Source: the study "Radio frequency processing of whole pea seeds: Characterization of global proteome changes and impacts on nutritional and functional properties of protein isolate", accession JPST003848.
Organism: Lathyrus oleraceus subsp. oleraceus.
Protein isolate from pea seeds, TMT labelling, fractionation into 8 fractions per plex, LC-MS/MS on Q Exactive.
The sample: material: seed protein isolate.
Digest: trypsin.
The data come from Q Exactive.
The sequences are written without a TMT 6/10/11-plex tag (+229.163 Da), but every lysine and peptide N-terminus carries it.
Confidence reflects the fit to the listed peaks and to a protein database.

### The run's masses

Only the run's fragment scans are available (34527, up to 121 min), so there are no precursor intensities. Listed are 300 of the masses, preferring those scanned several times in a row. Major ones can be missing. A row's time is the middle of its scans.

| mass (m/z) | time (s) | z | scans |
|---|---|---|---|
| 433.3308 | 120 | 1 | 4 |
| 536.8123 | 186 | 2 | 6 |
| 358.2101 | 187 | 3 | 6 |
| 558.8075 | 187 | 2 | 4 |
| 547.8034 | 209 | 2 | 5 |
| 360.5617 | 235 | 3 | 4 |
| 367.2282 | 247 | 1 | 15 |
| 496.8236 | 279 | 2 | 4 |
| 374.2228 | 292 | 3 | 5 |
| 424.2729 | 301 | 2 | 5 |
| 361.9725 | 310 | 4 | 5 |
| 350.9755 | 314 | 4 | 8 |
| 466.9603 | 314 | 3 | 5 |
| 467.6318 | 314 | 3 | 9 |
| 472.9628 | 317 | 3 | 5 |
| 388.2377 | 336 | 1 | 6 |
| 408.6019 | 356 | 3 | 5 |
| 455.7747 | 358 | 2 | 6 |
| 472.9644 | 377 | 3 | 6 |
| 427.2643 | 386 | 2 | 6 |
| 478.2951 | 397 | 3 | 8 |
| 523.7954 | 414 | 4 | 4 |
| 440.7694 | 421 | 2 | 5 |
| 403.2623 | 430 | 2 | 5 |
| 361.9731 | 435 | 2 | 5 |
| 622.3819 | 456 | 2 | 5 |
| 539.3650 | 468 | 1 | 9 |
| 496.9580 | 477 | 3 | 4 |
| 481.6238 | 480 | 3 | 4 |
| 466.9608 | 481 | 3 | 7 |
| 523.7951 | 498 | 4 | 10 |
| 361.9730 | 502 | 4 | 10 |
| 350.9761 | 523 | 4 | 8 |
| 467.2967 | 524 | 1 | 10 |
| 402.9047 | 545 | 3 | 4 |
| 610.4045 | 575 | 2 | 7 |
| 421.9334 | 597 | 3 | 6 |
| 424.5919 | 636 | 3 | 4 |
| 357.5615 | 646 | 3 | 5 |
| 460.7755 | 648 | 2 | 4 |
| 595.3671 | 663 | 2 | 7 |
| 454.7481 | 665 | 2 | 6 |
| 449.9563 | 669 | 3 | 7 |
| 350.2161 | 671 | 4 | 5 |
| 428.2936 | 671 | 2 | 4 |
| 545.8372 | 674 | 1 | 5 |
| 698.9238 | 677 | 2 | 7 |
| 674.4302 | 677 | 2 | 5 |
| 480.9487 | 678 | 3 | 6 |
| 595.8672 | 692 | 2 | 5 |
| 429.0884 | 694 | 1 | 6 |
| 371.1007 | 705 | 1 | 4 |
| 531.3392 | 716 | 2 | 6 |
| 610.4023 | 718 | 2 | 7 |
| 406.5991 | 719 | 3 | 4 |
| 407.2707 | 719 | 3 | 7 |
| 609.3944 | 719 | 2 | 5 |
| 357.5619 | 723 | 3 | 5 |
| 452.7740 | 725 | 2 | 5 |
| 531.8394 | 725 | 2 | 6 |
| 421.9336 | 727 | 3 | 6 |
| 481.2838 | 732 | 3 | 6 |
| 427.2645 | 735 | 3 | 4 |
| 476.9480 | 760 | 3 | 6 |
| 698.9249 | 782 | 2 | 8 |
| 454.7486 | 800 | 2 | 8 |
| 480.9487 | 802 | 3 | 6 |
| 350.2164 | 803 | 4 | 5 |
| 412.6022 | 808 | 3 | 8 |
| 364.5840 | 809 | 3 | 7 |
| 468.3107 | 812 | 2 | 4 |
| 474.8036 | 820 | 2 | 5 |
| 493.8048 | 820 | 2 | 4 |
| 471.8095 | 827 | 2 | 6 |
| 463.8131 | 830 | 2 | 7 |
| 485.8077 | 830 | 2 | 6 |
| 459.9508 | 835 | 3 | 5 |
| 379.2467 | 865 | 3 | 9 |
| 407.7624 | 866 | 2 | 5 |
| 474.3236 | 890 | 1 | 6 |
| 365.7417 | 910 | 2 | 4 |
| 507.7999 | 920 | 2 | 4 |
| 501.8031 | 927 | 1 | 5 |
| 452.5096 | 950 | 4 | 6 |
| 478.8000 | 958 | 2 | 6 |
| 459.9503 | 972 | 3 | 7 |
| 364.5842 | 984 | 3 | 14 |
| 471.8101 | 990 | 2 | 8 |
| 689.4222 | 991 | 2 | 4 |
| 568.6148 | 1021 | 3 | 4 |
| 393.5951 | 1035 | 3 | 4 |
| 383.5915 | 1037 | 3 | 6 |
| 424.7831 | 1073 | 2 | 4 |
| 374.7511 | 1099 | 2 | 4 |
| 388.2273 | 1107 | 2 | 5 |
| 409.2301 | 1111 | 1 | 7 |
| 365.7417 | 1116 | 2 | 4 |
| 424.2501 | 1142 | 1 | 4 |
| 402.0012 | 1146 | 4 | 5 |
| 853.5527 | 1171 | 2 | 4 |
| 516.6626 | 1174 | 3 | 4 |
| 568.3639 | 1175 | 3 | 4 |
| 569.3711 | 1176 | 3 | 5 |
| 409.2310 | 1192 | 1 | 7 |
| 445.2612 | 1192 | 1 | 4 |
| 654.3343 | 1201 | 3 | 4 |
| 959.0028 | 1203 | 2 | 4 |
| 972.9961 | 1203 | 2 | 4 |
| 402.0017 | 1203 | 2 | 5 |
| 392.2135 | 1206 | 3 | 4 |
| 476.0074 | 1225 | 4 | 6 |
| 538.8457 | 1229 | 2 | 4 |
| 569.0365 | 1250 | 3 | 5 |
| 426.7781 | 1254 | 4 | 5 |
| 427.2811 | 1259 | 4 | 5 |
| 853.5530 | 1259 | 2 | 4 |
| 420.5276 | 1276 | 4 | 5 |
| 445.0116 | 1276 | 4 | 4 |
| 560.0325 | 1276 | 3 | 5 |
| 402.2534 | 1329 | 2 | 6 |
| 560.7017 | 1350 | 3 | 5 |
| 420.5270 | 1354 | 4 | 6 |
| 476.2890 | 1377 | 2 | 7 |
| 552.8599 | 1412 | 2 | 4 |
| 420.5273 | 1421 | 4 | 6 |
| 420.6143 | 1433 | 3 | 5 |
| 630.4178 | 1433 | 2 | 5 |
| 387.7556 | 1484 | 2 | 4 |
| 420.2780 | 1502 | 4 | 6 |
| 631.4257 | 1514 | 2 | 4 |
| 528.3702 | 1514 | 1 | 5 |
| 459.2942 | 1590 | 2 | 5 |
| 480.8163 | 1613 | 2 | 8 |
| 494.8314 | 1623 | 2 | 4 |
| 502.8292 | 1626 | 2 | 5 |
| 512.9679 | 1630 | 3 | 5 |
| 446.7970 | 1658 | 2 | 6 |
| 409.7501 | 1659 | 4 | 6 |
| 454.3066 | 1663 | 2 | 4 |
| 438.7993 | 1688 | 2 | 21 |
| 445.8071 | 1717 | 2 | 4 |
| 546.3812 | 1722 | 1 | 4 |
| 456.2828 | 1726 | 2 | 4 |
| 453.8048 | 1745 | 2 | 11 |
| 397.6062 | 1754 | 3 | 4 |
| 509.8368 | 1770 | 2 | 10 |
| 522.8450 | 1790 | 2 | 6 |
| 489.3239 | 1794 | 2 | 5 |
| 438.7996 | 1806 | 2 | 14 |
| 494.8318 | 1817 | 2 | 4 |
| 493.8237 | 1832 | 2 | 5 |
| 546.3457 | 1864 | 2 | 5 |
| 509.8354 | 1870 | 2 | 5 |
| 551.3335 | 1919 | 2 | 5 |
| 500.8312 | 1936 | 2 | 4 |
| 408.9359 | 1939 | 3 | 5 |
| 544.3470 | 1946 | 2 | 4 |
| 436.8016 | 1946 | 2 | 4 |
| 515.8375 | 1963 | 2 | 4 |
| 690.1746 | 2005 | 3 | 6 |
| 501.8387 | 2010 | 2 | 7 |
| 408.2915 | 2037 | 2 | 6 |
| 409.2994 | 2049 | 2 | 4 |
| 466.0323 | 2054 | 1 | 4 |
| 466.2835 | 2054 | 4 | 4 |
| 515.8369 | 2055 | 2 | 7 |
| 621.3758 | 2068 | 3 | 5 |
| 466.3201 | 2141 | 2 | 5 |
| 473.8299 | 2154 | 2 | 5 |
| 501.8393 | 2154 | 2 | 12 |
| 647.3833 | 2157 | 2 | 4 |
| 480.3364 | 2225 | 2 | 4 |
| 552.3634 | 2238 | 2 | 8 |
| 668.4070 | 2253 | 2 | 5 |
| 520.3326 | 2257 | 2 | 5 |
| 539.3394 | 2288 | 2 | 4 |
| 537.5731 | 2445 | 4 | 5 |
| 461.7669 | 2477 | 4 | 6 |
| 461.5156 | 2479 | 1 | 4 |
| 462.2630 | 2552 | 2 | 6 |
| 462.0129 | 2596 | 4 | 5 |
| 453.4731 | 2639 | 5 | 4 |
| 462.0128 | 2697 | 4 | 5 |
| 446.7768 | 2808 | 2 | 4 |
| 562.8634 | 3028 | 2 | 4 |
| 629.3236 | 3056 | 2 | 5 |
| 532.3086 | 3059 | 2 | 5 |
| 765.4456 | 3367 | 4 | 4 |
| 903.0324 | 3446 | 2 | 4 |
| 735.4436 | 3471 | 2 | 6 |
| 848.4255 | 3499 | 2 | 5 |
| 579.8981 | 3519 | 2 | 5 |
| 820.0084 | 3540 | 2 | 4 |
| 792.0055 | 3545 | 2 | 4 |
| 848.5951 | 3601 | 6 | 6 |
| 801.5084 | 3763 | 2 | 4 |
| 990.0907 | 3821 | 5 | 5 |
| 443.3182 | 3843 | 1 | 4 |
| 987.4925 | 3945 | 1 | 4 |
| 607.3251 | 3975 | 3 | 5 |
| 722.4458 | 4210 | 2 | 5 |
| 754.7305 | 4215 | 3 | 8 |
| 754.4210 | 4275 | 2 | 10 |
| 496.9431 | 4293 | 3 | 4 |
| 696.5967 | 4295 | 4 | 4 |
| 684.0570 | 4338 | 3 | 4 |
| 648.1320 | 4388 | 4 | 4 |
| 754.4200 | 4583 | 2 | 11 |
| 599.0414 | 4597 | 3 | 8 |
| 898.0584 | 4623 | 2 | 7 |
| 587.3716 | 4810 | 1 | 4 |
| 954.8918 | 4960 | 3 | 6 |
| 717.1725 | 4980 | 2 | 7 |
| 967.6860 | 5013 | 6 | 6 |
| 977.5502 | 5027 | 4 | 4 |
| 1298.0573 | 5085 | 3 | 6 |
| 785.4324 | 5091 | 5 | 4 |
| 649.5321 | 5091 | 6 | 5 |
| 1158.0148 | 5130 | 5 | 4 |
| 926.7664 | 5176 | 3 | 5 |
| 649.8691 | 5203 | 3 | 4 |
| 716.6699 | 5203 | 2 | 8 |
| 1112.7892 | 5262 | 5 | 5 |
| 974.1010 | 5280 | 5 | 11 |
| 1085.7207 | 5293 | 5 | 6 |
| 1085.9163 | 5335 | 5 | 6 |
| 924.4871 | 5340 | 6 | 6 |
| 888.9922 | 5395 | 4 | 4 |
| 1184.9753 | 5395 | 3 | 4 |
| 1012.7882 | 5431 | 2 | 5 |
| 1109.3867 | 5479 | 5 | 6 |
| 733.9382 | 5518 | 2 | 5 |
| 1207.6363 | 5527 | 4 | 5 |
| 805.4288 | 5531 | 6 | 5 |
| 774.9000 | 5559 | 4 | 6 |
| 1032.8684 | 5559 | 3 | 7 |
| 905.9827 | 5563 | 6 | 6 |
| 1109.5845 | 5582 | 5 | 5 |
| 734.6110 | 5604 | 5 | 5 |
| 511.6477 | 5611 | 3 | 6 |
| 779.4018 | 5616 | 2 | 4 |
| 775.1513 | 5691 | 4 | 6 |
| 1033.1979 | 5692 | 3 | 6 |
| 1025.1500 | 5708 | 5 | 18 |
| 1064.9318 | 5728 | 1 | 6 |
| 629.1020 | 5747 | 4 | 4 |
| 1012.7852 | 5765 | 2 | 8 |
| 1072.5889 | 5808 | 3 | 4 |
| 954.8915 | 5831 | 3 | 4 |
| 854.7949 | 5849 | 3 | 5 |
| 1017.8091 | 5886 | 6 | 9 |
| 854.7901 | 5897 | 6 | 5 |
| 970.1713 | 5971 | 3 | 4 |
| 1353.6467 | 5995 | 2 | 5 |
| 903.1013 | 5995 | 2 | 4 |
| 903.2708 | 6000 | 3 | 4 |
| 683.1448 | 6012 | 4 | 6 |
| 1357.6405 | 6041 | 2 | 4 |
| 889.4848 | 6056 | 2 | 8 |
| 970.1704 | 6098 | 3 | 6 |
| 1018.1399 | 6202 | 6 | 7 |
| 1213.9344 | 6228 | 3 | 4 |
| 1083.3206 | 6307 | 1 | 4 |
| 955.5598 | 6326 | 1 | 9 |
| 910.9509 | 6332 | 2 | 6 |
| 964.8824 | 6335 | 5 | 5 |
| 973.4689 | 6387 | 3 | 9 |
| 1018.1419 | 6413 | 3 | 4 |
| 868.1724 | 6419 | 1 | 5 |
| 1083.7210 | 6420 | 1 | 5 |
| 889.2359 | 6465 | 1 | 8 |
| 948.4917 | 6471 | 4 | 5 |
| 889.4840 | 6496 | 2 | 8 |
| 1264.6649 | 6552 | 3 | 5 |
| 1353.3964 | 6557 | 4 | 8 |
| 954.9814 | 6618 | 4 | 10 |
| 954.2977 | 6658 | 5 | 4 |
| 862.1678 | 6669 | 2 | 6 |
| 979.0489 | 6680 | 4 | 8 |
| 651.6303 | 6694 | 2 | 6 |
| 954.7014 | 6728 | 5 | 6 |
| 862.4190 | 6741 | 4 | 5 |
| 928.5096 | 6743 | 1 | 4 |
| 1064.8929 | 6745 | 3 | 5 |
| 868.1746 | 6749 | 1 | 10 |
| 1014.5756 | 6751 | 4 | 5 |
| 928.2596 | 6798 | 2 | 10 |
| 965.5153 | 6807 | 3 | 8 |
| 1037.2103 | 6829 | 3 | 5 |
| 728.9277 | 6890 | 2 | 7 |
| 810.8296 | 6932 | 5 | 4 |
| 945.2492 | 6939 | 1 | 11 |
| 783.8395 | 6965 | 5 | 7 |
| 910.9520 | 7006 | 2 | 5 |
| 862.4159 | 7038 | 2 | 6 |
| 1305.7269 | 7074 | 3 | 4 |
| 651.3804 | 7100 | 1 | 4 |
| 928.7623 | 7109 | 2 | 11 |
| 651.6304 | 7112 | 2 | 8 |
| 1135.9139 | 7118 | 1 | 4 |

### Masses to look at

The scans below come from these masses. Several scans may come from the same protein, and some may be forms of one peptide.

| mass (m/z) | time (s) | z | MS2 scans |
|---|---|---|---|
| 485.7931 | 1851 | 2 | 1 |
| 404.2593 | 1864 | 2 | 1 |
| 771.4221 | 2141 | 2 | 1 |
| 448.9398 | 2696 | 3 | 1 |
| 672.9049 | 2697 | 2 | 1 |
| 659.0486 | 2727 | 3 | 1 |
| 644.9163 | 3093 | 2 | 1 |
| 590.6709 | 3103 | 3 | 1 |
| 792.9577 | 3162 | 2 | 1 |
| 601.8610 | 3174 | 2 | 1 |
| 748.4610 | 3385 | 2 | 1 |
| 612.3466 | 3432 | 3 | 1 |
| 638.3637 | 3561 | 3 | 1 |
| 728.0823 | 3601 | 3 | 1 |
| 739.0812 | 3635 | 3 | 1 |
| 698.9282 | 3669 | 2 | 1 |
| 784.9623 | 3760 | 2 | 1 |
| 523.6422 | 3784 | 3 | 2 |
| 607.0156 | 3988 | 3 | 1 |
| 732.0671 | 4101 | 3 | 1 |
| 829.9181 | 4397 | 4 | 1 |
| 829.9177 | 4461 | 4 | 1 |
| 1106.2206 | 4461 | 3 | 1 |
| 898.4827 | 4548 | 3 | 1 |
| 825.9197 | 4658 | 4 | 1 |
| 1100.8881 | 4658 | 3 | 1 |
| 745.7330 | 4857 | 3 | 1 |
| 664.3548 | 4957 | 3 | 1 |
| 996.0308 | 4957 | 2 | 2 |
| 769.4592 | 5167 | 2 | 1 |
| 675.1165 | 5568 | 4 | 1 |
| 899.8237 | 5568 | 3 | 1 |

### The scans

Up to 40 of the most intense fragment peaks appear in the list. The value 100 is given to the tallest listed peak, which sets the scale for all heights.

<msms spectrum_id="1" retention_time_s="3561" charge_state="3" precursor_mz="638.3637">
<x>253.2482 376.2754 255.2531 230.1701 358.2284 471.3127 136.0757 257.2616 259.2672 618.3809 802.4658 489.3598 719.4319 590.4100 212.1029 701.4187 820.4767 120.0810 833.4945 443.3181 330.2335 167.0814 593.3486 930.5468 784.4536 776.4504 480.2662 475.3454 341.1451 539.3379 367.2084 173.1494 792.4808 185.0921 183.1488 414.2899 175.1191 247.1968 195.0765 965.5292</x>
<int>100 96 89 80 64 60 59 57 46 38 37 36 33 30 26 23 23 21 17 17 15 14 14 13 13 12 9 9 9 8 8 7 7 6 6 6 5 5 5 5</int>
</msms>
Sequence: QIFTTYPNETLK
ID confidence: very strong, 99%
Alternatives: -
Ion assignments: 376.28 (y1+); 230.17 (intact tag); 358.23 (b1+); 471.31 (b2+); 136.08 (imm Y); 618.38 (b3+); 802.47 (b5-H2O+); 489.36 (y2+); 719.43 (b4+); 590.41 (y3+); 212.10 (int. PN); 701.42 (b4-H2O+); 820.48 (b5+); 120.08 (imm F); 833.49 (y5+); 443.32 (a2+); 330.23 (a1+); 930.55 (y6+); 341.15 (int. PNE); 792.48 (a5+); 965.53 (b6-H2O+)

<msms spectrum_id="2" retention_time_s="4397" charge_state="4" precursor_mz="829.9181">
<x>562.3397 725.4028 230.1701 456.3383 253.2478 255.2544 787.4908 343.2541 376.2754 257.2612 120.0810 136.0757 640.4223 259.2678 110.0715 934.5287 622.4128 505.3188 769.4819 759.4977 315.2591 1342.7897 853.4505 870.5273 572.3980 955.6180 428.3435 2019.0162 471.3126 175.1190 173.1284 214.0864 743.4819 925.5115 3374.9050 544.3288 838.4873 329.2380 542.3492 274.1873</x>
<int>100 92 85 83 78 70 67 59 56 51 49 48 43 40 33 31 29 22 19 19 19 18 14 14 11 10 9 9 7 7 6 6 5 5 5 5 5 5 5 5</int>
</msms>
Sequence: IIPSFM[Oxidation]IQGGDFTHGNGMGGESIYGEK
ID confidence: strong, 90%
Alternatives: -
Ion assignments: 562.34 (y3+); 725.40 (y4+); 230.17 (intact tag); 456.34 (b2+); 787.49 (b5+); 343.25 (b1+); 376.28 (y1+); 120.08 (imm F); 136.08 (imm Y); 640.42 (b4+); 110.07 (imm H); 934.53 (b6+); 622.41 (b4-H2O+); 505.32 (y2+); 769.48 (b5-H2O+); 759.50 (a5+); 315.26 (a1+); 870.53 (b6-CH4SO+); 428.34 (a2+); 925.51 (y6+); 544.33 (y3-H2O+); 838.49 (y5+)

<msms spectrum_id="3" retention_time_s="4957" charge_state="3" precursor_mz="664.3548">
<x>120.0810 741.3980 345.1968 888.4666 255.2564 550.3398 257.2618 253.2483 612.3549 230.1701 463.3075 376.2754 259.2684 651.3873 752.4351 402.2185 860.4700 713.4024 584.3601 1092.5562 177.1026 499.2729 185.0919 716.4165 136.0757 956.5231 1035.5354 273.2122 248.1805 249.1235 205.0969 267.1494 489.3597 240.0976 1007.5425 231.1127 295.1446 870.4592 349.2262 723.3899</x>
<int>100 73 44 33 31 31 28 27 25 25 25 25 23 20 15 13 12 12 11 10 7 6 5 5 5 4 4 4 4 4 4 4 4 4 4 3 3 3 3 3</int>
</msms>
Sequence: N[Deamidated]GPLEFFGFTTSSK
ID confidence: very strong, 99%
Alternatives: -
Ion assignments: 120.08 (imm F); 741.40 (b5+); 345.20 (b1+); 888.47 (b6+); 550.34 (y3+); 612.35 (b4+); 230.17 (intact tag); 463.31 (y2+); 376.28 (y1+); 651.39 (y4+); 752.44 (y5+); 402.22 (b2+); 860.47 (a6+); 713.40 (a5+); 584.36 (a4+); 1092.56 (b8+); 177.10 (int. FG-CO); 499.27 (b3+); 956.52 (y7+); 1035.54 (b7+); 249.12 (int. FT); 205.10 (int. FG); 267.15 (int. FF-CO); 1007.54 (a7+); 231.11 (int. FT-H2O); 295.14 (int. FF); 870.46 (b6-H2O+); 723.39 (b5-H2O+)

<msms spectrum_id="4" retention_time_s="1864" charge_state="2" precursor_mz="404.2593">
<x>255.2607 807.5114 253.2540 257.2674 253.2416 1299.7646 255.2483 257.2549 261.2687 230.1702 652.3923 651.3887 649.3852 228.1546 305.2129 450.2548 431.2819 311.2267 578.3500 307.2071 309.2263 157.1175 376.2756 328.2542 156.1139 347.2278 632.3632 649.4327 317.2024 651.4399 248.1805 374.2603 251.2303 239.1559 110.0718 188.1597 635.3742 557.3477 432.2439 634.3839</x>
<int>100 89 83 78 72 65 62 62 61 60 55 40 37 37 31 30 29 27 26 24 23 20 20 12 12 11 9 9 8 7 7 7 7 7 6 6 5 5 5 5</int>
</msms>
Sequence: no reliable match

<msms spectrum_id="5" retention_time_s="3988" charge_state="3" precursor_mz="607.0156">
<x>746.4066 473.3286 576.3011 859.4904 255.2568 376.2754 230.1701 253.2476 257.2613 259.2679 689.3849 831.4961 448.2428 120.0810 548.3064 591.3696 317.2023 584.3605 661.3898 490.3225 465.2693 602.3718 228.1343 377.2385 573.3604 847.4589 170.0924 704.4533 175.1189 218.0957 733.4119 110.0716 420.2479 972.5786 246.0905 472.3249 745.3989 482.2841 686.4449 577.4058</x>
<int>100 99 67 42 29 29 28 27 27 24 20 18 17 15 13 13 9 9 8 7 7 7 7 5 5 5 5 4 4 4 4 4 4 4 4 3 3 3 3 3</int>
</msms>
Sequence: SMQIGLINMEPK
ID confidence: very strong, 99%
Alternatives: -
Ion assignments: 746.41 (b5+); 473.33 (y2+); 576.30 (b3+); 859.49 (b6+); 376.28 (y1+); 230.17 (intact tag); 689.38 (b4+); 831.50 (a6+); 448.24 (b2+); 548.31 (a3+); 317.20 (b1+); 584.36 (y3-H2O+); 661.39 (a4+); 602.37 (y3+); 228.13 (int. IN); 847.46 (y5+); 218.10 (int. NM-CO); 733.41 (y4+); 420.25 (a2+); 972.58 (b7+); 246.09 (int. NM)

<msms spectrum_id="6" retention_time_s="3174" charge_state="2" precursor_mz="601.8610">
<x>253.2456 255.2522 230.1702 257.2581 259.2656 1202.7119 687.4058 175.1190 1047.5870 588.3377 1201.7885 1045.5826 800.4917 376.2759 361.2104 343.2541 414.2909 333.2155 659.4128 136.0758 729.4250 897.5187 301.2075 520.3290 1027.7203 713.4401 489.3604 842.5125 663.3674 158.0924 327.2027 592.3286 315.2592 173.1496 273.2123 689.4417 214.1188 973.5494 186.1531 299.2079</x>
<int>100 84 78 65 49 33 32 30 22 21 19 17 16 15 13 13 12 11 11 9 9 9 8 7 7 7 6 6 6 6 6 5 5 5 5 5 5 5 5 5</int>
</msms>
Sequence: MIGGVLVER
ID confidence: very strong, 99%
Alternatives: -
Ion assignments: 230.17 (intact tag); 1202.71 (parent+); 687.41 (b5+); 175.12 (y1+); 588.34 (b4+); 800.49 (b6+); 361.21 (b1+); 333.22 (a1+); 659.41 (a5+); 729.43 (y7+); 842.51 (y8+); 158.09 (y1-NH3+)

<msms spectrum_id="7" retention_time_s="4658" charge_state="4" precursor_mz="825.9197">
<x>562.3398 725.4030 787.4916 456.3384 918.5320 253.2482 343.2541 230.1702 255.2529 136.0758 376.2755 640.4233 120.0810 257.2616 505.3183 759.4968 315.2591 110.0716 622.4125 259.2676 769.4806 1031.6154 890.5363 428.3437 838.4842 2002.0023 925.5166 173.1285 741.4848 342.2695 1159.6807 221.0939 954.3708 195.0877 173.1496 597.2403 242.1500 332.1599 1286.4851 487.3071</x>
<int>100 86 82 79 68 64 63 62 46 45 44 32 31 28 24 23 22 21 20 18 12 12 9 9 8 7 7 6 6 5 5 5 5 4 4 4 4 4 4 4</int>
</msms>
Against scan 2, this peptide measures about 15.99 Da lighter. Recurring here: that scan's b4+, b5+, y1+, y2+, y3+, y4+, y5+ and y6+. Moved by the same mass: scan 2's b6+ to 918.53.
Sequence: IIPSFMIQGGDFTHGNGMGGESIYGEK
ID confidence: very strong, 99%
Alternatives: -
Ion assignments: 562.34 (y3+); 725.40 (y4+); 787.49 (b5+); 456.34 (b2+); 918.53 (b6+); 343.25 (b1+); 230.17 (intact tag); 136.08 (imm Y); 376.28 (y1+); 640.42 (b4+); 120.08 (imm F); 505.32 (y2+); 759.50 (a5+); 315.26 (a1+); 110.07 (imm H); 622.41 (b4-H2O+); 769.48 (b5-H2O+); 1031.62 (b7+); 890.54 (a6+); 428.34 (a2+); 838.48 (y5+); 2002.00 (b17+); 925.52 (y6+); 1159.68 (b8+); 221.09 (int. YG); 195.09 (int. HG); 242.15 (int. IQ); 332.16 (int. PSF); 487.31 (y2-H2O+)

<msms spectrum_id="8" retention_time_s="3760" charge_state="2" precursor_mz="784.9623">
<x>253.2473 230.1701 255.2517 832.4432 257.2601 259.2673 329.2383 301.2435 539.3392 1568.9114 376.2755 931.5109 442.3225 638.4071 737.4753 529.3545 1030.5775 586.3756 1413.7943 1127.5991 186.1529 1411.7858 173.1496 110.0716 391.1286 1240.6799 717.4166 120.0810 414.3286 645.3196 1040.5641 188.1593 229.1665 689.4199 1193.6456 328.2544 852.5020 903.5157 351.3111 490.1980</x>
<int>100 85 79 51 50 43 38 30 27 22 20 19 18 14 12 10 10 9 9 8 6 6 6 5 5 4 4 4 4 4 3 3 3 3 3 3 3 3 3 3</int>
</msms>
Sequence: VLSGMDVVYK
ID confidence: very strong, 99%
Alternatives: -
Ion assignments: 230.17 (intact tag); 832.44 (b6+); 329.24 (b1+); 301.24 (a1+); 539.34 (y2+); 1568.91 (parent+); 376.28 (y1+); 931.51 (b7+); 442.32 (b2+); 638.41 (y3+); 737.48 (y4+); 529.35 (b3+); 1030.58 (b8+); 586.38 (b4+); 1127.60 (y8+); 391.13 (int. SGMD); 1240.68 (y9+); 717.42 (b5+); 414.33 (a2+); 1040.56 (y7+); 689.42 (a5+); 1193.65 (b9+); 852.50 (y5+); 903.52 (a7+)

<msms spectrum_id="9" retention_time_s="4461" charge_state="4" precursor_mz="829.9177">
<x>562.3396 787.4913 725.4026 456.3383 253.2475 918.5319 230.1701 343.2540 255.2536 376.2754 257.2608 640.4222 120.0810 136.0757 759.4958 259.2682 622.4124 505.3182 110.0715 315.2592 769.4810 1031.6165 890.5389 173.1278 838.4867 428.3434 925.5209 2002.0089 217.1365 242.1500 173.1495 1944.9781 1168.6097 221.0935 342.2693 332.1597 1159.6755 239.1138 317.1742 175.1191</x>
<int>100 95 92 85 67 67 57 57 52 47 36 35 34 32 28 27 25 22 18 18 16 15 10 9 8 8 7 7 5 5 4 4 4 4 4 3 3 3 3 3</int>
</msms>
Same precursor as scan 2. A modification may sit on another residue here, which would move the fragments between the two sites. Recurring here: scan 2's b4+, b5+, y1+, y2+, y3+, y4+, y5+ and y6+.
Sequence: IIPSFMIQGGDFTHGNGM[Oxidation]GGESIYGEK
ID confidence: very strong, 99%
Alternatives: -
Ion assignments: 562.34 (y3+); 787.49 (b5+); 725.40 (y4+); 456.34 (b2+); 918.53 (b6+); 230.17 (intact tag); 343.25 (b1+); 376.28 (y1+); 640.42 (b4+); 120.08 (imm F); 136.08 (imm Y); 759.50 (a5+); 622.41 (b4-H2O+); 505.32 (y2+); 110.07 (imm H); 315.26 (a1+); 769.48 (b5-H2O+); 1031.62 (b7+); 890.54 (a6+); 838.49 (y5+); 428.34 (a2+); 925.52 (y6+); 2002.01 (b17+); 242.15 (int. IQ); 1944.98 (b16+); 1168.61 (y9+); 221.09 (int. YG); 332.16 (int. PSF); 1159.68 (b8+); 239.11 (int. TH)

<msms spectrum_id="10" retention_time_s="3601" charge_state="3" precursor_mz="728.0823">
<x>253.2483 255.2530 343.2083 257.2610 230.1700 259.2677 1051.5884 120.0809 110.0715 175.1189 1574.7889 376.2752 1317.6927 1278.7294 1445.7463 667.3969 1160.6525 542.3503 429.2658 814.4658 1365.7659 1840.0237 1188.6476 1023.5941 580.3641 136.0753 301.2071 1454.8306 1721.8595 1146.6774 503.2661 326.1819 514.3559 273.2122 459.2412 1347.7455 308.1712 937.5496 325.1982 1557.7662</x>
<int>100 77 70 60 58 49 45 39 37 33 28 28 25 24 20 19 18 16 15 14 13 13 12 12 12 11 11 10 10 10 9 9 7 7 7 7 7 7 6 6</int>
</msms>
Sequence: AQLPARPTVDSLFVDPAR
ID confidence: strong, 90%
Alternatives: -
Ion assignments: 343.21 (y3+); 230.17 (intact tag); 120.08 (imm F); 175.12 (y1+); 1278.73 (b10+); 542.35 (b3+); 429.27 (b2+); 1365.77 (b11+); 1840.02 (b15+); 301.21 (b1+); 1146.68 (b9-NH3+); 326.18 (y3-NH3+); 514.36 (a3+); 273.21 (a1+); 1347.75 (b11-H2O+); 325.20 (y3-H2O+)

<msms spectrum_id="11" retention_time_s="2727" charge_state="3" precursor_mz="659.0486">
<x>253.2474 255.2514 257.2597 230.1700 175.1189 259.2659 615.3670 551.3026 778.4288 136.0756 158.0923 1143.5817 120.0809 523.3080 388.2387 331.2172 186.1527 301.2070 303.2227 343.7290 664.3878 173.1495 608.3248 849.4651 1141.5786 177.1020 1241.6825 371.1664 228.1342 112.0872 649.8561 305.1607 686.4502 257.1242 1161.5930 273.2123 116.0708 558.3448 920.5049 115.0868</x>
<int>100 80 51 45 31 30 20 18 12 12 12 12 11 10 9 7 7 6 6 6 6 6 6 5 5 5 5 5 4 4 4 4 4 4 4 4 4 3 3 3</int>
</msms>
Sequence: AISGGPIYVSDKPGR
ID confidence: strong, 90%
Alternatives: -
Ion assignments: 230.17 (intact tag); 175.12 (y1+); 615.37 (b5+); 136.08 (imm Y); 158.09 (y1-NH3+); 301.21 (b1+); 343.73 (y4++); 112.09 (imm R-NH3); 686.45 (y4+); 273.21 (a1+); 558.34 (b4+)

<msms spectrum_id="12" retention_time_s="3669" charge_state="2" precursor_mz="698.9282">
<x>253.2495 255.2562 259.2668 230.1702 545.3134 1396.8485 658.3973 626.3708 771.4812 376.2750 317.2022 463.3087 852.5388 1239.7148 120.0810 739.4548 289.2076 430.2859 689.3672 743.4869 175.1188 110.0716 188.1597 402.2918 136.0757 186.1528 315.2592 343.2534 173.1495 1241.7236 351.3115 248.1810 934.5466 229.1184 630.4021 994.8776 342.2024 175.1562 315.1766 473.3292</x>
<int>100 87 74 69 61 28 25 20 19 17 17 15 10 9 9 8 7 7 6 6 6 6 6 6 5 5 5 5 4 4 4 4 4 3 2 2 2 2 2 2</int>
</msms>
Sequence: SLDLLYSK
ID confidence: very strong, 99%
Alternatives: -
Ion assignments: 230.17 (intact tag); 545.31 (b3+); 1396.85 (parent+); 658.40 (b4+); 626.37 (y3+); 771.48 (b5+); 376.28 (y1+); 317.20 (b1+); 463.31 (y2+); 852.54 (y5+); 739.45 (y4+); 289.21 (a1+); 430.29 (b2+); 743.49 (a5+); 402.29 (a2+); 136.08 (imm Y); 934.55 (b6+); 630.40 (a4+); 342.20 (int. LDL)

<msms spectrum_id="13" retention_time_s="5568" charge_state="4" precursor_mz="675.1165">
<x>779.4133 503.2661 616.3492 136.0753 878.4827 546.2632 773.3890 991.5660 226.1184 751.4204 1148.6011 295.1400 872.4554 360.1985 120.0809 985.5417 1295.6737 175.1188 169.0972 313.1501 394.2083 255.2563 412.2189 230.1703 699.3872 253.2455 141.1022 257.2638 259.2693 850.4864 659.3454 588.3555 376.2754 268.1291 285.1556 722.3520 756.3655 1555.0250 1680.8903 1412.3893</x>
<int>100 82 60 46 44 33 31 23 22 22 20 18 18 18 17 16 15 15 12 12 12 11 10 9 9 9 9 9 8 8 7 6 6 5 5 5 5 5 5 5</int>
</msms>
Sequence: TGDIYVIPAGSVFYLVNIGEGQR
ID confidence: very strong, 99%
Alternatives: -
Ion assignments: 779.41 (b5+); 503.27 (b3+); 616.35 (b4+); 136.08 (imm Y); 878.48 (b6+); 546.26 (y5+); 773.39 (y7+); 991.57 (b7+); 226.12 (int. PAG); 751.42 (a5+); 1148.60 (y10+); 872.46 (y8+); 360.20 (y3+); 120.08 (imm F); 985.54 (y9+); 1295.67 (y11+); 175.12 (y1+); 169.10 (int. PA); 313.15 (int. PAGS); 412.22 (int. PAGSV); 230.17 (intact tag); 141.10 (int. PA-CO); 850.49 (a6+); 659.35 (y6+); 588.36 (a4+); 285.16 (int. NIG); 756.37 (y7-NH3+)

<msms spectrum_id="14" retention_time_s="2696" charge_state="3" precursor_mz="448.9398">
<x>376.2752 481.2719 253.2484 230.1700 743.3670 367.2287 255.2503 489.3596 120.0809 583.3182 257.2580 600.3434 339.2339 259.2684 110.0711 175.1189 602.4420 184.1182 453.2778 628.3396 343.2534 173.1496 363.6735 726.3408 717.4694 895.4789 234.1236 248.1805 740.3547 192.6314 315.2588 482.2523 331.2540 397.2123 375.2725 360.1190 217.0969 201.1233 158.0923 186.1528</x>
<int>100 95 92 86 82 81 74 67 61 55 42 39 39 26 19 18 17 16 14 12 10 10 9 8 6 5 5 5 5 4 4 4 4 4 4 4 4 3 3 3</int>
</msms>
Sequence: HNFDLLK
ID confidence: very strong, 99%
Alternatives: -
Ion assignments: 376.28 (y1+); 481.27 (b2+); 230.17 (intact tag); 743.37 (b4+); 367.23 (b1+); 489.36 (y2+); 120.08 (imm F); 600.34 (a3+); 339.23 (a1+); 110.07 (imm H); 602.44 (y3+); 184.12 (b1++); 453.28 (a2+); 628.34 (b3+); 363.67 (b4-NH3++); 726.34 (b4-NH3+); 717.47 (y4+)

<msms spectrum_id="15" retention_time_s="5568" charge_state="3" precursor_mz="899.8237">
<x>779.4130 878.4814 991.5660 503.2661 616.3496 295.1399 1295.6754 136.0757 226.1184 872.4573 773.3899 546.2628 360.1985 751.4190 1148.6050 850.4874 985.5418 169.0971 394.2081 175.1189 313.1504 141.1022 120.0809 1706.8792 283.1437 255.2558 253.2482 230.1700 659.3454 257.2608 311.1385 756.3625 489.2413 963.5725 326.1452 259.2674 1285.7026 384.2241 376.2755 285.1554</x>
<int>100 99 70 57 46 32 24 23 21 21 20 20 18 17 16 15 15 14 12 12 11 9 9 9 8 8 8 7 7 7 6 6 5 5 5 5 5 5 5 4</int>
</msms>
The same neutral mass as scan 13, in a different charge state and at about the same time. Shared peaks include that scan's y3+, y5+, y6+, y7+, y8+, y9+, y10+ and y11+.
Sequence: TGDIYVIPAGSVFYLVNIGEGQR
ID confidence: very strong, 99%
Alternatives: -
Ion assignments: 779.41 (b5+); 878.48 (b6+); 991.57 (b7+); 503.27 (b3+); 616.35 (b4+); 1295.68 (y11+); 136.08 (imm Y); 226.12 (int. PAG); 872.46 (y8+); 773.39 (y7+); 546.26 (y5+); 360.20 (y3+); 751.42 (a5+); 1148.61 (y10+); 850.49 (a6+); 985.54 (y9+); 169.10 (int. PA); 175.12 (y1+); 313.15 (int. PAGS); 141.10 (int. PA-CO); 120.08 (imm F); 1706.88 (y16+); 283.14 (int. FY-CO); 230.17 (intact tag); 659.35 (y6+); 311.14 (int. FY); 756.36 (y7-NH3+); 489.24 (y4+); 963.57 (a7+); 1285.70 (b11-H2O+); 384.22 (int. VNIG); 285.16 (int. NIG)

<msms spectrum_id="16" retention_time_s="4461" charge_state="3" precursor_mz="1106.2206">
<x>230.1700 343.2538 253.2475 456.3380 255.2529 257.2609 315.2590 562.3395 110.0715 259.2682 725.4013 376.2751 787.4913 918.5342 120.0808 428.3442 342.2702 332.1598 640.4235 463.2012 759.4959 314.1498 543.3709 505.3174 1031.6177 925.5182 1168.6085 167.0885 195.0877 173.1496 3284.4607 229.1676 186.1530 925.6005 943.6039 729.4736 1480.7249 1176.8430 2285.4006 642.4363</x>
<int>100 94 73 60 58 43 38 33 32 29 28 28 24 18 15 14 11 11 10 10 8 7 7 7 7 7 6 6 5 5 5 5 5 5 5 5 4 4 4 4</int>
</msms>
The same neutral mass as scan 9, at another charge and at about the same time. Shared peaks include scan 9's b6+, b7+, y1+, y2+, y3+, y4+, y6+ and y9+.
Sequence: IIPSFMIQGGDFTHGNGM[Oxidation]GGESIYGEK
ID confidence: strong, 90%
Alternatives: -
Ion assignments: 230.17 (intact tag); 343.25 (b1+); 456.34 (b2+); 315.26 (a1+); 562.34 (y3+); 110.07 (imm H); 725.40 (y4+); 376.28 (y1+); 787.49 (b5+); 918.53 (b6+); 120.08 (imm F); 428.34 (a2+); 332.16 (int. PSF); 640.42 (b4+); 463.20 (int. PSFM); 759.50 (a5+); 314.15 (int. PSF-H2O); 505.32 (y2+); 1031.62 (b7+); 925.52 (y6+); 1168.61 (y9+); 195.09 (int. HG)

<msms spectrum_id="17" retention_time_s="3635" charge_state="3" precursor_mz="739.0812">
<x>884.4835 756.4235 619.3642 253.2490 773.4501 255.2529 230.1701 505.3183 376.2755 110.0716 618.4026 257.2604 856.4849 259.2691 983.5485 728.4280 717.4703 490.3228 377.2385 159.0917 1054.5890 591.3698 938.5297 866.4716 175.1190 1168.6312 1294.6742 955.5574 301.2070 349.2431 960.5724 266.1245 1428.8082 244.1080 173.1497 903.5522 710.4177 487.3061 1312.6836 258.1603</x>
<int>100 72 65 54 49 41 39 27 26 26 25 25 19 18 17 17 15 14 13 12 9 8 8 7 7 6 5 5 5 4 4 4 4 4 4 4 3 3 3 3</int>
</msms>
Sequence: FLEHQVANSGWVIEK
ID confidence: very strong, 99%
Alternatives: -
Ion assignments: 884.48 (b5+); 756.42 (b4+); 619.36 (b3+); 230.17 (intact tag); 505.32 (y2+); 376.28 (y1+); 110.07 (imm H); 618.40 (y3+); 856.48 (a5+); 983.55 (b6+); 728.43 (a4+); 717.47 (y4+); 490.32 (b2+); 377.24 (b1+); 159.09 (imm W); 1054.59 (b7+); 591.37 (a3+); 866.47 (b5-H2O+); 1168.63 (b8+); 1294.67 (b10-H2O+); 955.56 (a6+); 349.24 (a1+); 960.57 (y6+); 266.12 (int. HQ); 244.11 (int. GW); 903.55 (y5+); 487.31 (y2-H2O+); 1312.68 (b10+)

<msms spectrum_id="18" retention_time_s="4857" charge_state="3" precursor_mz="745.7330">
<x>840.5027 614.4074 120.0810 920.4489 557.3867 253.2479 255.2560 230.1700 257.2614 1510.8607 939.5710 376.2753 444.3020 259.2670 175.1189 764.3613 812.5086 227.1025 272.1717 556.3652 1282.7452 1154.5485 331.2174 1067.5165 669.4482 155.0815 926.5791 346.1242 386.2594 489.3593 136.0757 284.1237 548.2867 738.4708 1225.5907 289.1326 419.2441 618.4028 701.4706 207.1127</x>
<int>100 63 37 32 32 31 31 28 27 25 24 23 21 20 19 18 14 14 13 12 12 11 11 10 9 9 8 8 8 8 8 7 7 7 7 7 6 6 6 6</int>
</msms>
Sequence: TILGPEVAASFGVSEEIMR
ID confidence: very strong, 99%
Alternatives: -
Ion assignments: 840.50 (b6+); 614.41 (b4+); 120.08 (imm F); 920.45 (y8+); 557.39 (b3+); 230.17 (intact tag); 939.57 (b7+); 444.30 (b2+); 175.12 (y1+); 764.36 (y6+); 812.51 (a6+); 227.10 (int. PE); 1154.55 (y10+); 331.22 (b1+); 1067.52 (y9+); 155.08 (int. GP); 346.12 (int. SEE); 284.12 (int. GPE); 548.29 (y4+); 1225.59 (y11+); 289.13 (y2-NH3+); 419.24 (y3+)

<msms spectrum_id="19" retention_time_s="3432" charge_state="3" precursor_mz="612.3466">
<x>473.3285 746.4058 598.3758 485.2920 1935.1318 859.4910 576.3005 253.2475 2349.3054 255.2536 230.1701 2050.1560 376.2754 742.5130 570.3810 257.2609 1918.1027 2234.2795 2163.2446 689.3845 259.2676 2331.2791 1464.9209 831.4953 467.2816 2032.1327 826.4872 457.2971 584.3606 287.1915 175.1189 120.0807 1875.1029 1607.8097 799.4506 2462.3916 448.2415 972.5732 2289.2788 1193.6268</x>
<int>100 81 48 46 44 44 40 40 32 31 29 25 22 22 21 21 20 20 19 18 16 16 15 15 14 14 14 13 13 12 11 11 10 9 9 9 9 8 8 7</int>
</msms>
Against scan 5, the neutral mass is about 15.99 Da heavier. Shared peaks include that scan's b2+, b3+, b4+, b5+, b6+, b7+, y1+ and y2+.
Sequence: SMQIGLINM[Oxidation]EPK
ID confidence: very strong, 99%
Alternatives: -
Ion assignments: 473.33 (y2+); 746.41 (b5+); 859.49 (b6+); 576.30 (b3+); 230.17 (intact tag); 376.28 (y1+); 689.38 (b4+); 831.50 (a6+); 584.36 (y3-H2O+); 799.45 (y5-CH4SO+); 448.24 (b2+); 972.57 (b7+)

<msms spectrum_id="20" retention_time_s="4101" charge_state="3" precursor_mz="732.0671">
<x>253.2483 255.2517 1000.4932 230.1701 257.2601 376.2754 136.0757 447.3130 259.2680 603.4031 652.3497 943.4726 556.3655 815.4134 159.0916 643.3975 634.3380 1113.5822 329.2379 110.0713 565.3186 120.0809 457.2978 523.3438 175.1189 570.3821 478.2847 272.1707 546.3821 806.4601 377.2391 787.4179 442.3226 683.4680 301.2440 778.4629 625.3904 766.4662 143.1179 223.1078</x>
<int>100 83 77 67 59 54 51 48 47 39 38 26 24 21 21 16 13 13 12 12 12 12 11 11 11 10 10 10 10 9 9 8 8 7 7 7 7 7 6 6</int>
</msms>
Sequence: FTSSYQGIIDSYGVAK
ID confidence: very strong, 99%
Alternatives: -
Ion assignments: 1000.49 (b7+); 230.17 (intact tag); 376.28 (y1+); 136.08 (imm Y); 447.31 (y2+); 603.40 (y4+); 652.35 (b4+); 943.47 (b6+); 815.41 (b5+); 634.34 (b4-H2O+); 1113.58 (b8+); 565.32 (b3+); 120.08 (imm F); 478.28 (b2+); 546.38 (y3+); 377.24 (b1+); 787.42 (a5+); 766.47 (y5+)

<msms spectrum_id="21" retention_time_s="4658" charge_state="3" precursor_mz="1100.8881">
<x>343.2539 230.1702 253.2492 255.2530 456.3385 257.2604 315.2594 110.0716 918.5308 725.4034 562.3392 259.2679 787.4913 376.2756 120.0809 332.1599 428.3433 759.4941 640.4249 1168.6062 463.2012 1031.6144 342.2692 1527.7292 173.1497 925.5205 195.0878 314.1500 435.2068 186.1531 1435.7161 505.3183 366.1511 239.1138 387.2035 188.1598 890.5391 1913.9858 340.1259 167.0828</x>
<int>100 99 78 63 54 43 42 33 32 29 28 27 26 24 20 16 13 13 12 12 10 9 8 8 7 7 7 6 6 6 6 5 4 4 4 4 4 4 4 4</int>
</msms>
The same neutral mass as scan 7, at another charge and at about the same time. Shared peaks include scan 7's b5+, b6+, b7+, y1+, y2+, y3+, y4+ and y6+.
Sequence: IIPSFMIQGGDFTHGNGMGGESIYGEK
ID confidence: very strong, 99%
Alternatives: -
Ion assignments: 343.25 (b1+); 230.17 (intact tag); 456.34 (b2+); 315.26 (a1+); 110.07 (imm H); 918.53 (b6+); 725.40 (y4+); 562.34 (y3+); 787.49 (b5+); 376.28 (y1+); 120.08 (imm F); 332.16 (int. PSF); 428.34 (a2+); 759.49 (a5+); 640.42 (b4+); 1168.61 (y9+); 463.20 (int. PSFM); 1031.61 (b7+); 1527.73 (y13+); 925.52 (y6+); 195.09 (int. HG); 314.15 (int. PSF-H2O); 505.32 (y2+); 366.15 (int. SFM); 239.11 (int. TH); 890.54 (a6+)

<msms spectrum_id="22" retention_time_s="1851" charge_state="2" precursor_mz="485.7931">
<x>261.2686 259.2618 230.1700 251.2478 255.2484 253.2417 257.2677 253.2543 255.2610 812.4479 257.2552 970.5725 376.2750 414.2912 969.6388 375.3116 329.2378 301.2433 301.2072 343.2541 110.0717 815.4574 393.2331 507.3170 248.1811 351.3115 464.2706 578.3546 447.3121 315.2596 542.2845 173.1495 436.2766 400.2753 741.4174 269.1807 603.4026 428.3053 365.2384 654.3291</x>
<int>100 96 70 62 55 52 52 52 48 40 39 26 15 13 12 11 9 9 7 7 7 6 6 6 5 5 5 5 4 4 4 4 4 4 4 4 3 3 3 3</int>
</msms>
Sequence: unknown

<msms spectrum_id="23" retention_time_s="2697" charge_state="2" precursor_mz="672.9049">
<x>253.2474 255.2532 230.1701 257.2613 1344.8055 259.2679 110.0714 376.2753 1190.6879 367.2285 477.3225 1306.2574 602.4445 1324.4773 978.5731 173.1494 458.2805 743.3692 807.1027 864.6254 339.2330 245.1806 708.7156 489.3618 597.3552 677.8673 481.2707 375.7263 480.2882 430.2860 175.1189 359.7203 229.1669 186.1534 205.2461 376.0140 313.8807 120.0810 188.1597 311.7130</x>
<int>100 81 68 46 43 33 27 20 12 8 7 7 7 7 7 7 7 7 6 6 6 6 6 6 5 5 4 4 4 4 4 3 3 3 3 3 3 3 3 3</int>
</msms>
The same neutral mass as scan 14, at another charge and at about the same time. Recurring here: scan 14's b1+, b2+, b4+, y1+, y2+ and y3+.
Sequence: HNFDLLK
ID confidence: very strong, 98%
Alternatives: -
Ion assignments: 230.17 (intact tag); 1344.81 (parent+); 110.07 (imm H); 376.28 (y1+); 367.23 (b1+); 602.44 (y3+); 978.57 (y6+); 743.37 (b4+); 339.23 (a1+); 489.36 (y2+); 481.27 (b2+); 120.08 (imm F)

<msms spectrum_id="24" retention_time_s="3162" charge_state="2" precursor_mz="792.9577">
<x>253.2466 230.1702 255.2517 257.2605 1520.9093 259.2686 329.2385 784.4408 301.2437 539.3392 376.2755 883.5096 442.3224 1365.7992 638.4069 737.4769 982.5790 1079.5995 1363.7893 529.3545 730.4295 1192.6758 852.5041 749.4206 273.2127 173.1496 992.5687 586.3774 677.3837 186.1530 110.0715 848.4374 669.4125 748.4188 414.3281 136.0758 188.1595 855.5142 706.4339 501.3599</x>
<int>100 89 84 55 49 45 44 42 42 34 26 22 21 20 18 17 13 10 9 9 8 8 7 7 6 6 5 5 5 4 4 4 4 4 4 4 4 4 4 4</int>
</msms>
Relative to scan 8, the neutral mass is about 15.99 Da heavier. Recurring here: that scan's b2+, b3+, b4+, y1+, y2+, y3+, y4+ and y5+. Moved by the same mass: that scan's b6+ to 848.44.
Sequence: VLSGM[Oxidation]DVVYK
ID confidence: very strong, 99%
Alternatives: -
Ion assignments: 230.17 (intact tag); 329.24 (b1+); 784.44 (parent-NH3++); 301.24 (a1+); 539.34 (y2+); 376.28 (y1+); 883.51 (b7-CH4SO+); 442.32 (b2+); 638.41 (y3+); 737.48 (y4+); 982.58 (b8-CH4SO+); 1079.60 (y8-CH4SO+); 529.35 (b3+); 1192.68 (y9-CH4SO+); 852.50 (y5+); 586.38 (b4+); 848.44 (b6+); 669.41 (b5-CH4SO+); 414.33 (a2+); 136.08 (imm Y); 501.36 (a3+)

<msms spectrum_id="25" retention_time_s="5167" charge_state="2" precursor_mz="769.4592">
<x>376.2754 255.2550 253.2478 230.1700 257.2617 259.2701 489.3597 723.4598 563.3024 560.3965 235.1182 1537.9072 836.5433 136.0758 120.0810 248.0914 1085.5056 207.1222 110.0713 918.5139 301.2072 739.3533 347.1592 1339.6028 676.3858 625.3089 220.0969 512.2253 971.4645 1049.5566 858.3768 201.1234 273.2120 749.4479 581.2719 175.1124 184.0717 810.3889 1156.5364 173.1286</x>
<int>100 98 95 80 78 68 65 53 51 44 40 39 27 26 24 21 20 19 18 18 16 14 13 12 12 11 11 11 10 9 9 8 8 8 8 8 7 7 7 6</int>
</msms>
Sequence: AFDLLEMIK
ID confidence: very strong, 99%
Alternatives: -
Ion assignments: 376.28 (y1+); 230.17 (intact tag); 489.36 (y2+); 563.30 (b3+); 1537.91 (parent+); 120.08 (imm F); 918.51 (b6+); 301.21 (b1+); 676.39 (b4+); 1049.56 (b7+); 273.21 (a1+); 749.45 (y4+)

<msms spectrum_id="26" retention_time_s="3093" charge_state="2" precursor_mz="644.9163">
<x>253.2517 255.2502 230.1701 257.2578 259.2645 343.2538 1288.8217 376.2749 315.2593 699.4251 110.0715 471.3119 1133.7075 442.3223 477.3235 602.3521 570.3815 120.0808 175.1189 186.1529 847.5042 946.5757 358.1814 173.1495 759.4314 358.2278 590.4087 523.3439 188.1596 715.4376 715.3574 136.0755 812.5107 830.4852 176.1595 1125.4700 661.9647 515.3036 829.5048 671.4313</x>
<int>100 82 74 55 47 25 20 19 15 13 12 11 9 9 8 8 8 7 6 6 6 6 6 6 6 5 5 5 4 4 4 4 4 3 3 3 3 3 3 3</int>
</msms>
Sequence: LVQELTK
ID confidence: very strong, 99%
Alternatives: -
Ion assignments: 230.17 (intact tag); 343.25 (b1+); 1288.82 (parent+); 376.27 (y1+); 315.26 (a1+); 699.43 (b4+); 442.32 (b2+); 477.32 (y2+); 570.38 (b3+); 847.50 (y5+); 946.58 (y6+); 590.41 (y3+); 812.51 (b5+); 830.49 (y5-NH3+); 829.50 (y5-H2O+); 671.43 (a4+)

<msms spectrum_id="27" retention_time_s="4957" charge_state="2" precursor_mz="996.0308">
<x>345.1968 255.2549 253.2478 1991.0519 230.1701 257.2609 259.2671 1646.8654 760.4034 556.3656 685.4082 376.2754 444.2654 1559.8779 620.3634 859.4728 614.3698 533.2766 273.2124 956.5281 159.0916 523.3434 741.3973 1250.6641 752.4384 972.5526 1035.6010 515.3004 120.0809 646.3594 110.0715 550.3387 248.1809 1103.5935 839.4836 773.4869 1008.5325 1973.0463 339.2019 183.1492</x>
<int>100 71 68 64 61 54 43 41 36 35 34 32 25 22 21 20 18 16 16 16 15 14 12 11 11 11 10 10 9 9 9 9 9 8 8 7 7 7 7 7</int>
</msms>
The same neutral mass as scan 3, at another charge and at about the same time. The peaks in common include scan 3's b1+, b5+, y1+, y3+, y5+ and y7+.
Sequence: N[Deamidated]GPLEFFGFTTSSK
ID confidence: very strong, 98%
Alternatives: -
Ion assignments: 345.20 (b1+); 1991.05 (parent+); 230.17 (intact tag); 1646.87 (y13+); 376.28 (y1+); 956.53 (y7+); 741.40 (b5+); 1250.66 (y9+); 752.44 (y5+); 120.08 (imm F); 550.34 (y3+); 1103.59 (y8+)

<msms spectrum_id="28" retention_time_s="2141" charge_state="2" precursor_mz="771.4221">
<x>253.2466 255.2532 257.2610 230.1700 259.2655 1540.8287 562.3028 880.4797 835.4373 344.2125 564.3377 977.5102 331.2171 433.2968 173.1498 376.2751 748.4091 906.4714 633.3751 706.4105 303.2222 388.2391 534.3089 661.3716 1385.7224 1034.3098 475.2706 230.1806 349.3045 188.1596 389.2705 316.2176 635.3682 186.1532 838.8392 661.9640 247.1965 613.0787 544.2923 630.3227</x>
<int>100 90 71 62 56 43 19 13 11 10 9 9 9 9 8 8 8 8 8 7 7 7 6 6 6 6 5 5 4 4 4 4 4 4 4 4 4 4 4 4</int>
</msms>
Sequence: TGSSVSSAAMGK selected as M+1
ID confidence: very strong, 99%
Alternatives: -
Ion assignments: 230.17 (intact tag); 1540.83 (parent+); 562.30 (b4+); 880.48 (y7+); 835.44 (b7+); 564.34 (y3+); 977.51 (b9+); 331.22 (b1+); 433.30 (y2+); 376.28 (y1+); 748.41 (b6+); 906.47 (b8+); 633.38 (a5+); 706.41 (y5+); 303.22 (a1+); 388.24 (b2+); 534.31 (a4+); 661.37 (b5+); 475.27 (b3+); 635.37 (y4+); 544.29 (b4-H2O+)

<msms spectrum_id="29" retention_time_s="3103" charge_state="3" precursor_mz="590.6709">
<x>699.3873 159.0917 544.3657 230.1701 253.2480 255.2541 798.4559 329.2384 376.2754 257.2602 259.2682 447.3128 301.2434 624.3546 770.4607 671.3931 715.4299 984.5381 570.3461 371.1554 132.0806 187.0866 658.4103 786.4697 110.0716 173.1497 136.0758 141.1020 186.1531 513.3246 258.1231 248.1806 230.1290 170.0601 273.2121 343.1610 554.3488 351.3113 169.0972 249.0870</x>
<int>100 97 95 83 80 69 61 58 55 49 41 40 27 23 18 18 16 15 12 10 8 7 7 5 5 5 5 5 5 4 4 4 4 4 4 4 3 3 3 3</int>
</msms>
Sequence: VPSGEVWAGNPAK
ID confidence: very strong, 99%
Alternatives: -
Ion assignments: 699.39 (b5+); 159.09 (imm W); 544.37 (y3+); 230.17 (intact tag); 798.46 (b6+); 329.24 (b1+); 376.28 (y1+); 447.31 (y2+); 301.24 (a1+); 770.46 (a6+); 671.39 (a5+); 715.43 (y5+); 984.54 (b7+); 570.35 (b4+); 371.16 (int. PSGE); 658.41 (y4+); 786.47 (y6+); 141.10 (int. PA-CO); 513.32 (b3+); 258.12 (int. WA); 230.13 (int. WA-CO); 169.10 (int. PA)

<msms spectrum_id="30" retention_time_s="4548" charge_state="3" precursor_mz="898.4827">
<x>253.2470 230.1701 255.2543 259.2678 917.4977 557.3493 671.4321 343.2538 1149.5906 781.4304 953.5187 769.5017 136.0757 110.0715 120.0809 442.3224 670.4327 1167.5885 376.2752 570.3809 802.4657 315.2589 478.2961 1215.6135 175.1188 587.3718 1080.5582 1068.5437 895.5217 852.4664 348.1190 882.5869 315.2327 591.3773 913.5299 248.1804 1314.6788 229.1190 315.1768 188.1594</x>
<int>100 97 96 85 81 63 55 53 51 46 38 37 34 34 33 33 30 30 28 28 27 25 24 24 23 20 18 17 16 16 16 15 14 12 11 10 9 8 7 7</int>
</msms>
Sequence: LVQTMDYSVIVFDTAPTGHTLR
ID confidence: very strong, 99%
Alternatives: -
Ion assignments: 230.17 (intact tag); 917.50 (b6+); 671.43 (b4+); 343.25 (b1+); 1149.59 (b8-H2O+); 781.43 (y7+); 953.52 (y9+); 136.08 (imm Y); 110.07 (imm H); 120.08 (imm F); 442.32 (b2+); 1167.59 (b8+); 570.38 (b3+); 802.47 (b5+); 315.26 (a1+); 1215.61 (y11+); 175.12 (y1+); 1080.56 (b7+); 1068.54 (y10+); 852.47 (y8+); 348.12 (int. TMD); 1314.68 (y12+)

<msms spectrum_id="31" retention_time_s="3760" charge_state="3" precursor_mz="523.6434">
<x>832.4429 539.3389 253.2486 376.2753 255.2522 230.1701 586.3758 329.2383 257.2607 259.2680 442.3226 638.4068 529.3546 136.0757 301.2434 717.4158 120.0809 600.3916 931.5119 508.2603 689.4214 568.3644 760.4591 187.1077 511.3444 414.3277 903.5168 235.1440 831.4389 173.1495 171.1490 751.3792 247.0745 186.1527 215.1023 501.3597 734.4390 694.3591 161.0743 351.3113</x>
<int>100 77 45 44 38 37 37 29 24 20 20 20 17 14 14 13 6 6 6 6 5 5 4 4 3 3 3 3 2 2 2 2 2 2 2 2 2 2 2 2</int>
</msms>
The same neutral mass as scan 8, in a different charge state and at about the same time. The peaks in common include that scan's b3+, b4+, b5+, b6+, b7+, y1+, y2+ and y3+.
Sequence: VLSGMDVVYK
ID confidence: very strong, 99%
Alternatives: -
Ion assignments: 832.44 (b6+); 539.34 (y2+); 376.28 (y1+); 230.17 (intact tag); 586.38 (b4+); 329.24 (b1+); 442.32 (b2+); 638.41 (y3+); 529.35 (b3+); 136.08 (imm Y); 301.24 (a1+); 717.42 (b5+); 931.51 (b7+); 689.42 (a5+); 568.36 (b4-H2O+); 187.11 (int. DV-CO); 511.34 (b3-H2O+); 414.33 (a2+); 903.52 (a7+); 247.07 (int. MD); 215.10 (int. DV); 501.36 (a3+)

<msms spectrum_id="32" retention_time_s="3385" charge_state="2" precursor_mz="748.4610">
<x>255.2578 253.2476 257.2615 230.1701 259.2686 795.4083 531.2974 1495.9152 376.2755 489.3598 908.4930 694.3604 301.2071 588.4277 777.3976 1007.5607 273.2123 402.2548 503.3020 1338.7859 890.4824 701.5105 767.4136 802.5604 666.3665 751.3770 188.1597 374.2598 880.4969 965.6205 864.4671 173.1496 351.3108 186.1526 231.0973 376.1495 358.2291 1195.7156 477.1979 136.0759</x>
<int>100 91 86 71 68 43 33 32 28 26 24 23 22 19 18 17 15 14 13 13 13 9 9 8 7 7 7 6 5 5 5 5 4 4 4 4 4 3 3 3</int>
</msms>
Sequence: ATEYTIVLK
ID confidence: very strong, 99%
Alternatives: -
Ion assignments: 230.17 (intact tag); 795.41 (b5+); 531.30 (b3+); 1495.92 (parent+); 376.28 (y1+); 489.36 (y2+); 908.49 (b6+); 694.36 (b4+); 301.21 (b1+); 588.43 (y3+); 777.40 (b5-H2O+); 1007.56 (b7+); 273.21 (a1+); 402.25 (b2+); 503.30 (a3+); 890.48 (b6-H2O+); 701.51 (y4+); 767.41 (a5+); 802.56 (y5+); 666.37 (a4+); 374.26 (a2+); 880.50 (a6+); 965.62 (y6+); 1195.72 (y8+); 136.08 (imm Y)

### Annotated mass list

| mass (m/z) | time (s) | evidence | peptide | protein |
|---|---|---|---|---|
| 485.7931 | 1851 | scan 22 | unlabelled | - |
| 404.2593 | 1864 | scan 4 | unlabelled | - |
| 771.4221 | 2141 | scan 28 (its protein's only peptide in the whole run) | TGSSVSSAAMGK selected as M+1 | GRAM domain-containing protein (A0A9D5B3C0) (rests on one peptide) |
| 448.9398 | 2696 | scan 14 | HNFDLLK | galactinol--sucrose galactosyltransferase (A0A9D5A611) |
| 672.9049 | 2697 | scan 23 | HNFDLLK | galactinol--sucrose galactosyltransferase (A0A9D5A611) |
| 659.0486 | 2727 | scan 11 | AISGGPIYVSDKPGR | galactinol--sucrose galactosyltransferase (A0A9D5A611) |
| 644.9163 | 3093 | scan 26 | LVQELTK | ArsA/GET3 Anion-transporting ATPase-like domain-containing protein (A0A9D4XJF3) |
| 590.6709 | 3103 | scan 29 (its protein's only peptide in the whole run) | VPSGEVWAGNPAK | Gamma carbonic anhydrase 2 (A0A9D4WJY9) (rests on one peptide) |
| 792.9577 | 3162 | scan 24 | VLSGM[Oxidation]DVVYK | Peptidyl-prolyl cis-trans isomerase (A0A9D4WVJ0) |
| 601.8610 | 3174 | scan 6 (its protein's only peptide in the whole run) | MIGGVLVER | Prefoldin subunit 2 (A0A9D4WZ13) (rests on one peptide) |
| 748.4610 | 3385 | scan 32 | ATEYTIVLK | Cupin type-1 domain-containing protein (A0A9D4VX01) |
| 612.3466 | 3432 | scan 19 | SMQIGLINM[Oxidation]EPK | Cupin type-1 domain-containing protein (A0A9D4VX01) |
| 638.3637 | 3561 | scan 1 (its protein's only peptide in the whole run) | QIFTTYPNETLK | GRAM domain-containing protein (A0A9D5B3C0) (rests on one peptide) |
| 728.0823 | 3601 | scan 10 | AQLPARPTVDSLFVDPAR | galactinol--sucrose galactosyltransferase (A0A9D5A611) |
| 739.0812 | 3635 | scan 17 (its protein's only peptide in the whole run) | FLEHQVANSGWVIEK | Eukaryotic translation initiation factor 3 subunit K (A0A9D4XAY7) (rests on one peptide) |
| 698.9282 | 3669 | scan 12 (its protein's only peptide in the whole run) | SLDLLYSK | Ferredoxin-like protein (A0A9D4WNI8) (rests on one peptide) |
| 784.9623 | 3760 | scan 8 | VLSGMDVVYK | Peptidyl-prolyl cis-trans isomerase (A0A9D4WVJ0) |
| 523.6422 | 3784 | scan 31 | VLSGMDVVYK | Peptidyl-prolyl cis-trans isomerase (A0A9D4WVJ0) |
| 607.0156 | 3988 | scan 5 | SMQIGLINMEPK | Cupin type-1 domain-containing protein (A0A9D4VX01) |
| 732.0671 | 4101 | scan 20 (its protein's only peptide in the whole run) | FTSSYQGIIDSYGVAK | V-type proton ATPase subunit a (A0A9D4VTH7) (rests on one peptide) |
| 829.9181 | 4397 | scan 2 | IIPSFM[Oxidation]IQGGDFTHGNGMGGESIYGEK | Peptidyl-prolyl cis-trans isomerase (A0A9D4WVJ0) |
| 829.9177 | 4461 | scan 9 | IIPSFMIQGGDFTHGNGM[Oxidation]GGESIYGEK | Peptidyl-prolyl cis-trans isomerase (A0A9D4WVJ0) |
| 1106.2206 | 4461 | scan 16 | IIPSFMIQGGDFTHGNGM[Oxidation]GGESIYGEK | Peptidyl-prolyl cis-trans isomerase (A0A9D4WVJ0) |
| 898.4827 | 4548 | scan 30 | LVQTMDYSVIVFDTAPTGHTLR | ArsA/GET3 Anion-transporting ATPase-like domain-containing protein (A0A9D4XJF3) |
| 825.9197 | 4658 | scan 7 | IIPSFMIQGGDFTHGNGMGGESIYGEK | Peptidyl-prolyl cis-trans isomerase (A0A9D4WVJ0) |
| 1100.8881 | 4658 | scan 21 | IIPSFMIQGGDFTHGNGMGGESIYGEK | Peptidyl-prolyl cis-trans isomerase (A0A9D4WVJ0) |
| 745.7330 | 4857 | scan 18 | TILGPEVAASFGVSEEIMR | Cupin type-1 domain-containing protein (A0A9D4VX01) |
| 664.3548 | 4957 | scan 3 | N[Deamidated]GPLEFFGFTTSSK | Cupin type-1 domain-containing protein (A0A9D4VX01) |
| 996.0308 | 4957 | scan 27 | N[Deamidated]GPLEFFGFTTSSK | Cupin type-1 domain-containing protein (A0A9D4VX01) |
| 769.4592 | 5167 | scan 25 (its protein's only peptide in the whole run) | AFDLLEMIK | PP2A regulatory subunit TAP46 (A0A9D5AET3) (rests on one peptide) |
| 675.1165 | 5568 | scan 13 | TGDIYVIPAGSVFYLVNIGEGQR | Cupin type-1 domain-containing protein (A0A9D4VX01) |
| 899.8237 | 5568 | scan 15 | TGDIYVIPAGSVFYLVNIGEGQR | Cupin type-1 domain-containing protein (A0A9D4VX01) |

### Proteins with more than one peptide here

- Scans 1 and 28: 2 peptides of GRAM domain-containing protein (KIW84_033158, A0A9D5B3C0). These scans cover residues 123-134 and 153-164 of its 280 residues.
- Scans 2, 7, 8, 9, 16, 21, 24 and 31: 2 peptides of Peptidyl-prolyl cis-trans isomerase (KIW84_054515, A0A9D4WVJ0). These scans cover residues 117-143 and 193-202 of its 227 residues.
- Scans 3, 5, 13, 15, 18, 19, 27 and 32: 5 peptides of Cupin type-1 domain-containing protein (KIW84_076090, A0A9D4VX01). These scans cover residues 40-51, 89-111, 305-313, 354-367 and 383-401 of its 454 residues.
- Scans 10, 11, 14 and 23: 3 peptides of galactinol--sucrose galactosyltransferase (KIW84_062841, A0A9D5A611). These scans cover residues 524-545 and 557-574 of its 776 residues.
- Scans 26 and 30: 2 peptides of ArsA/GET3 Anion-transporting ATPase-like domain-containing protein (KIW84_045090, A0A9D4XJF3). These scans cover residues 127-148 and 235-241 of its 356 residues.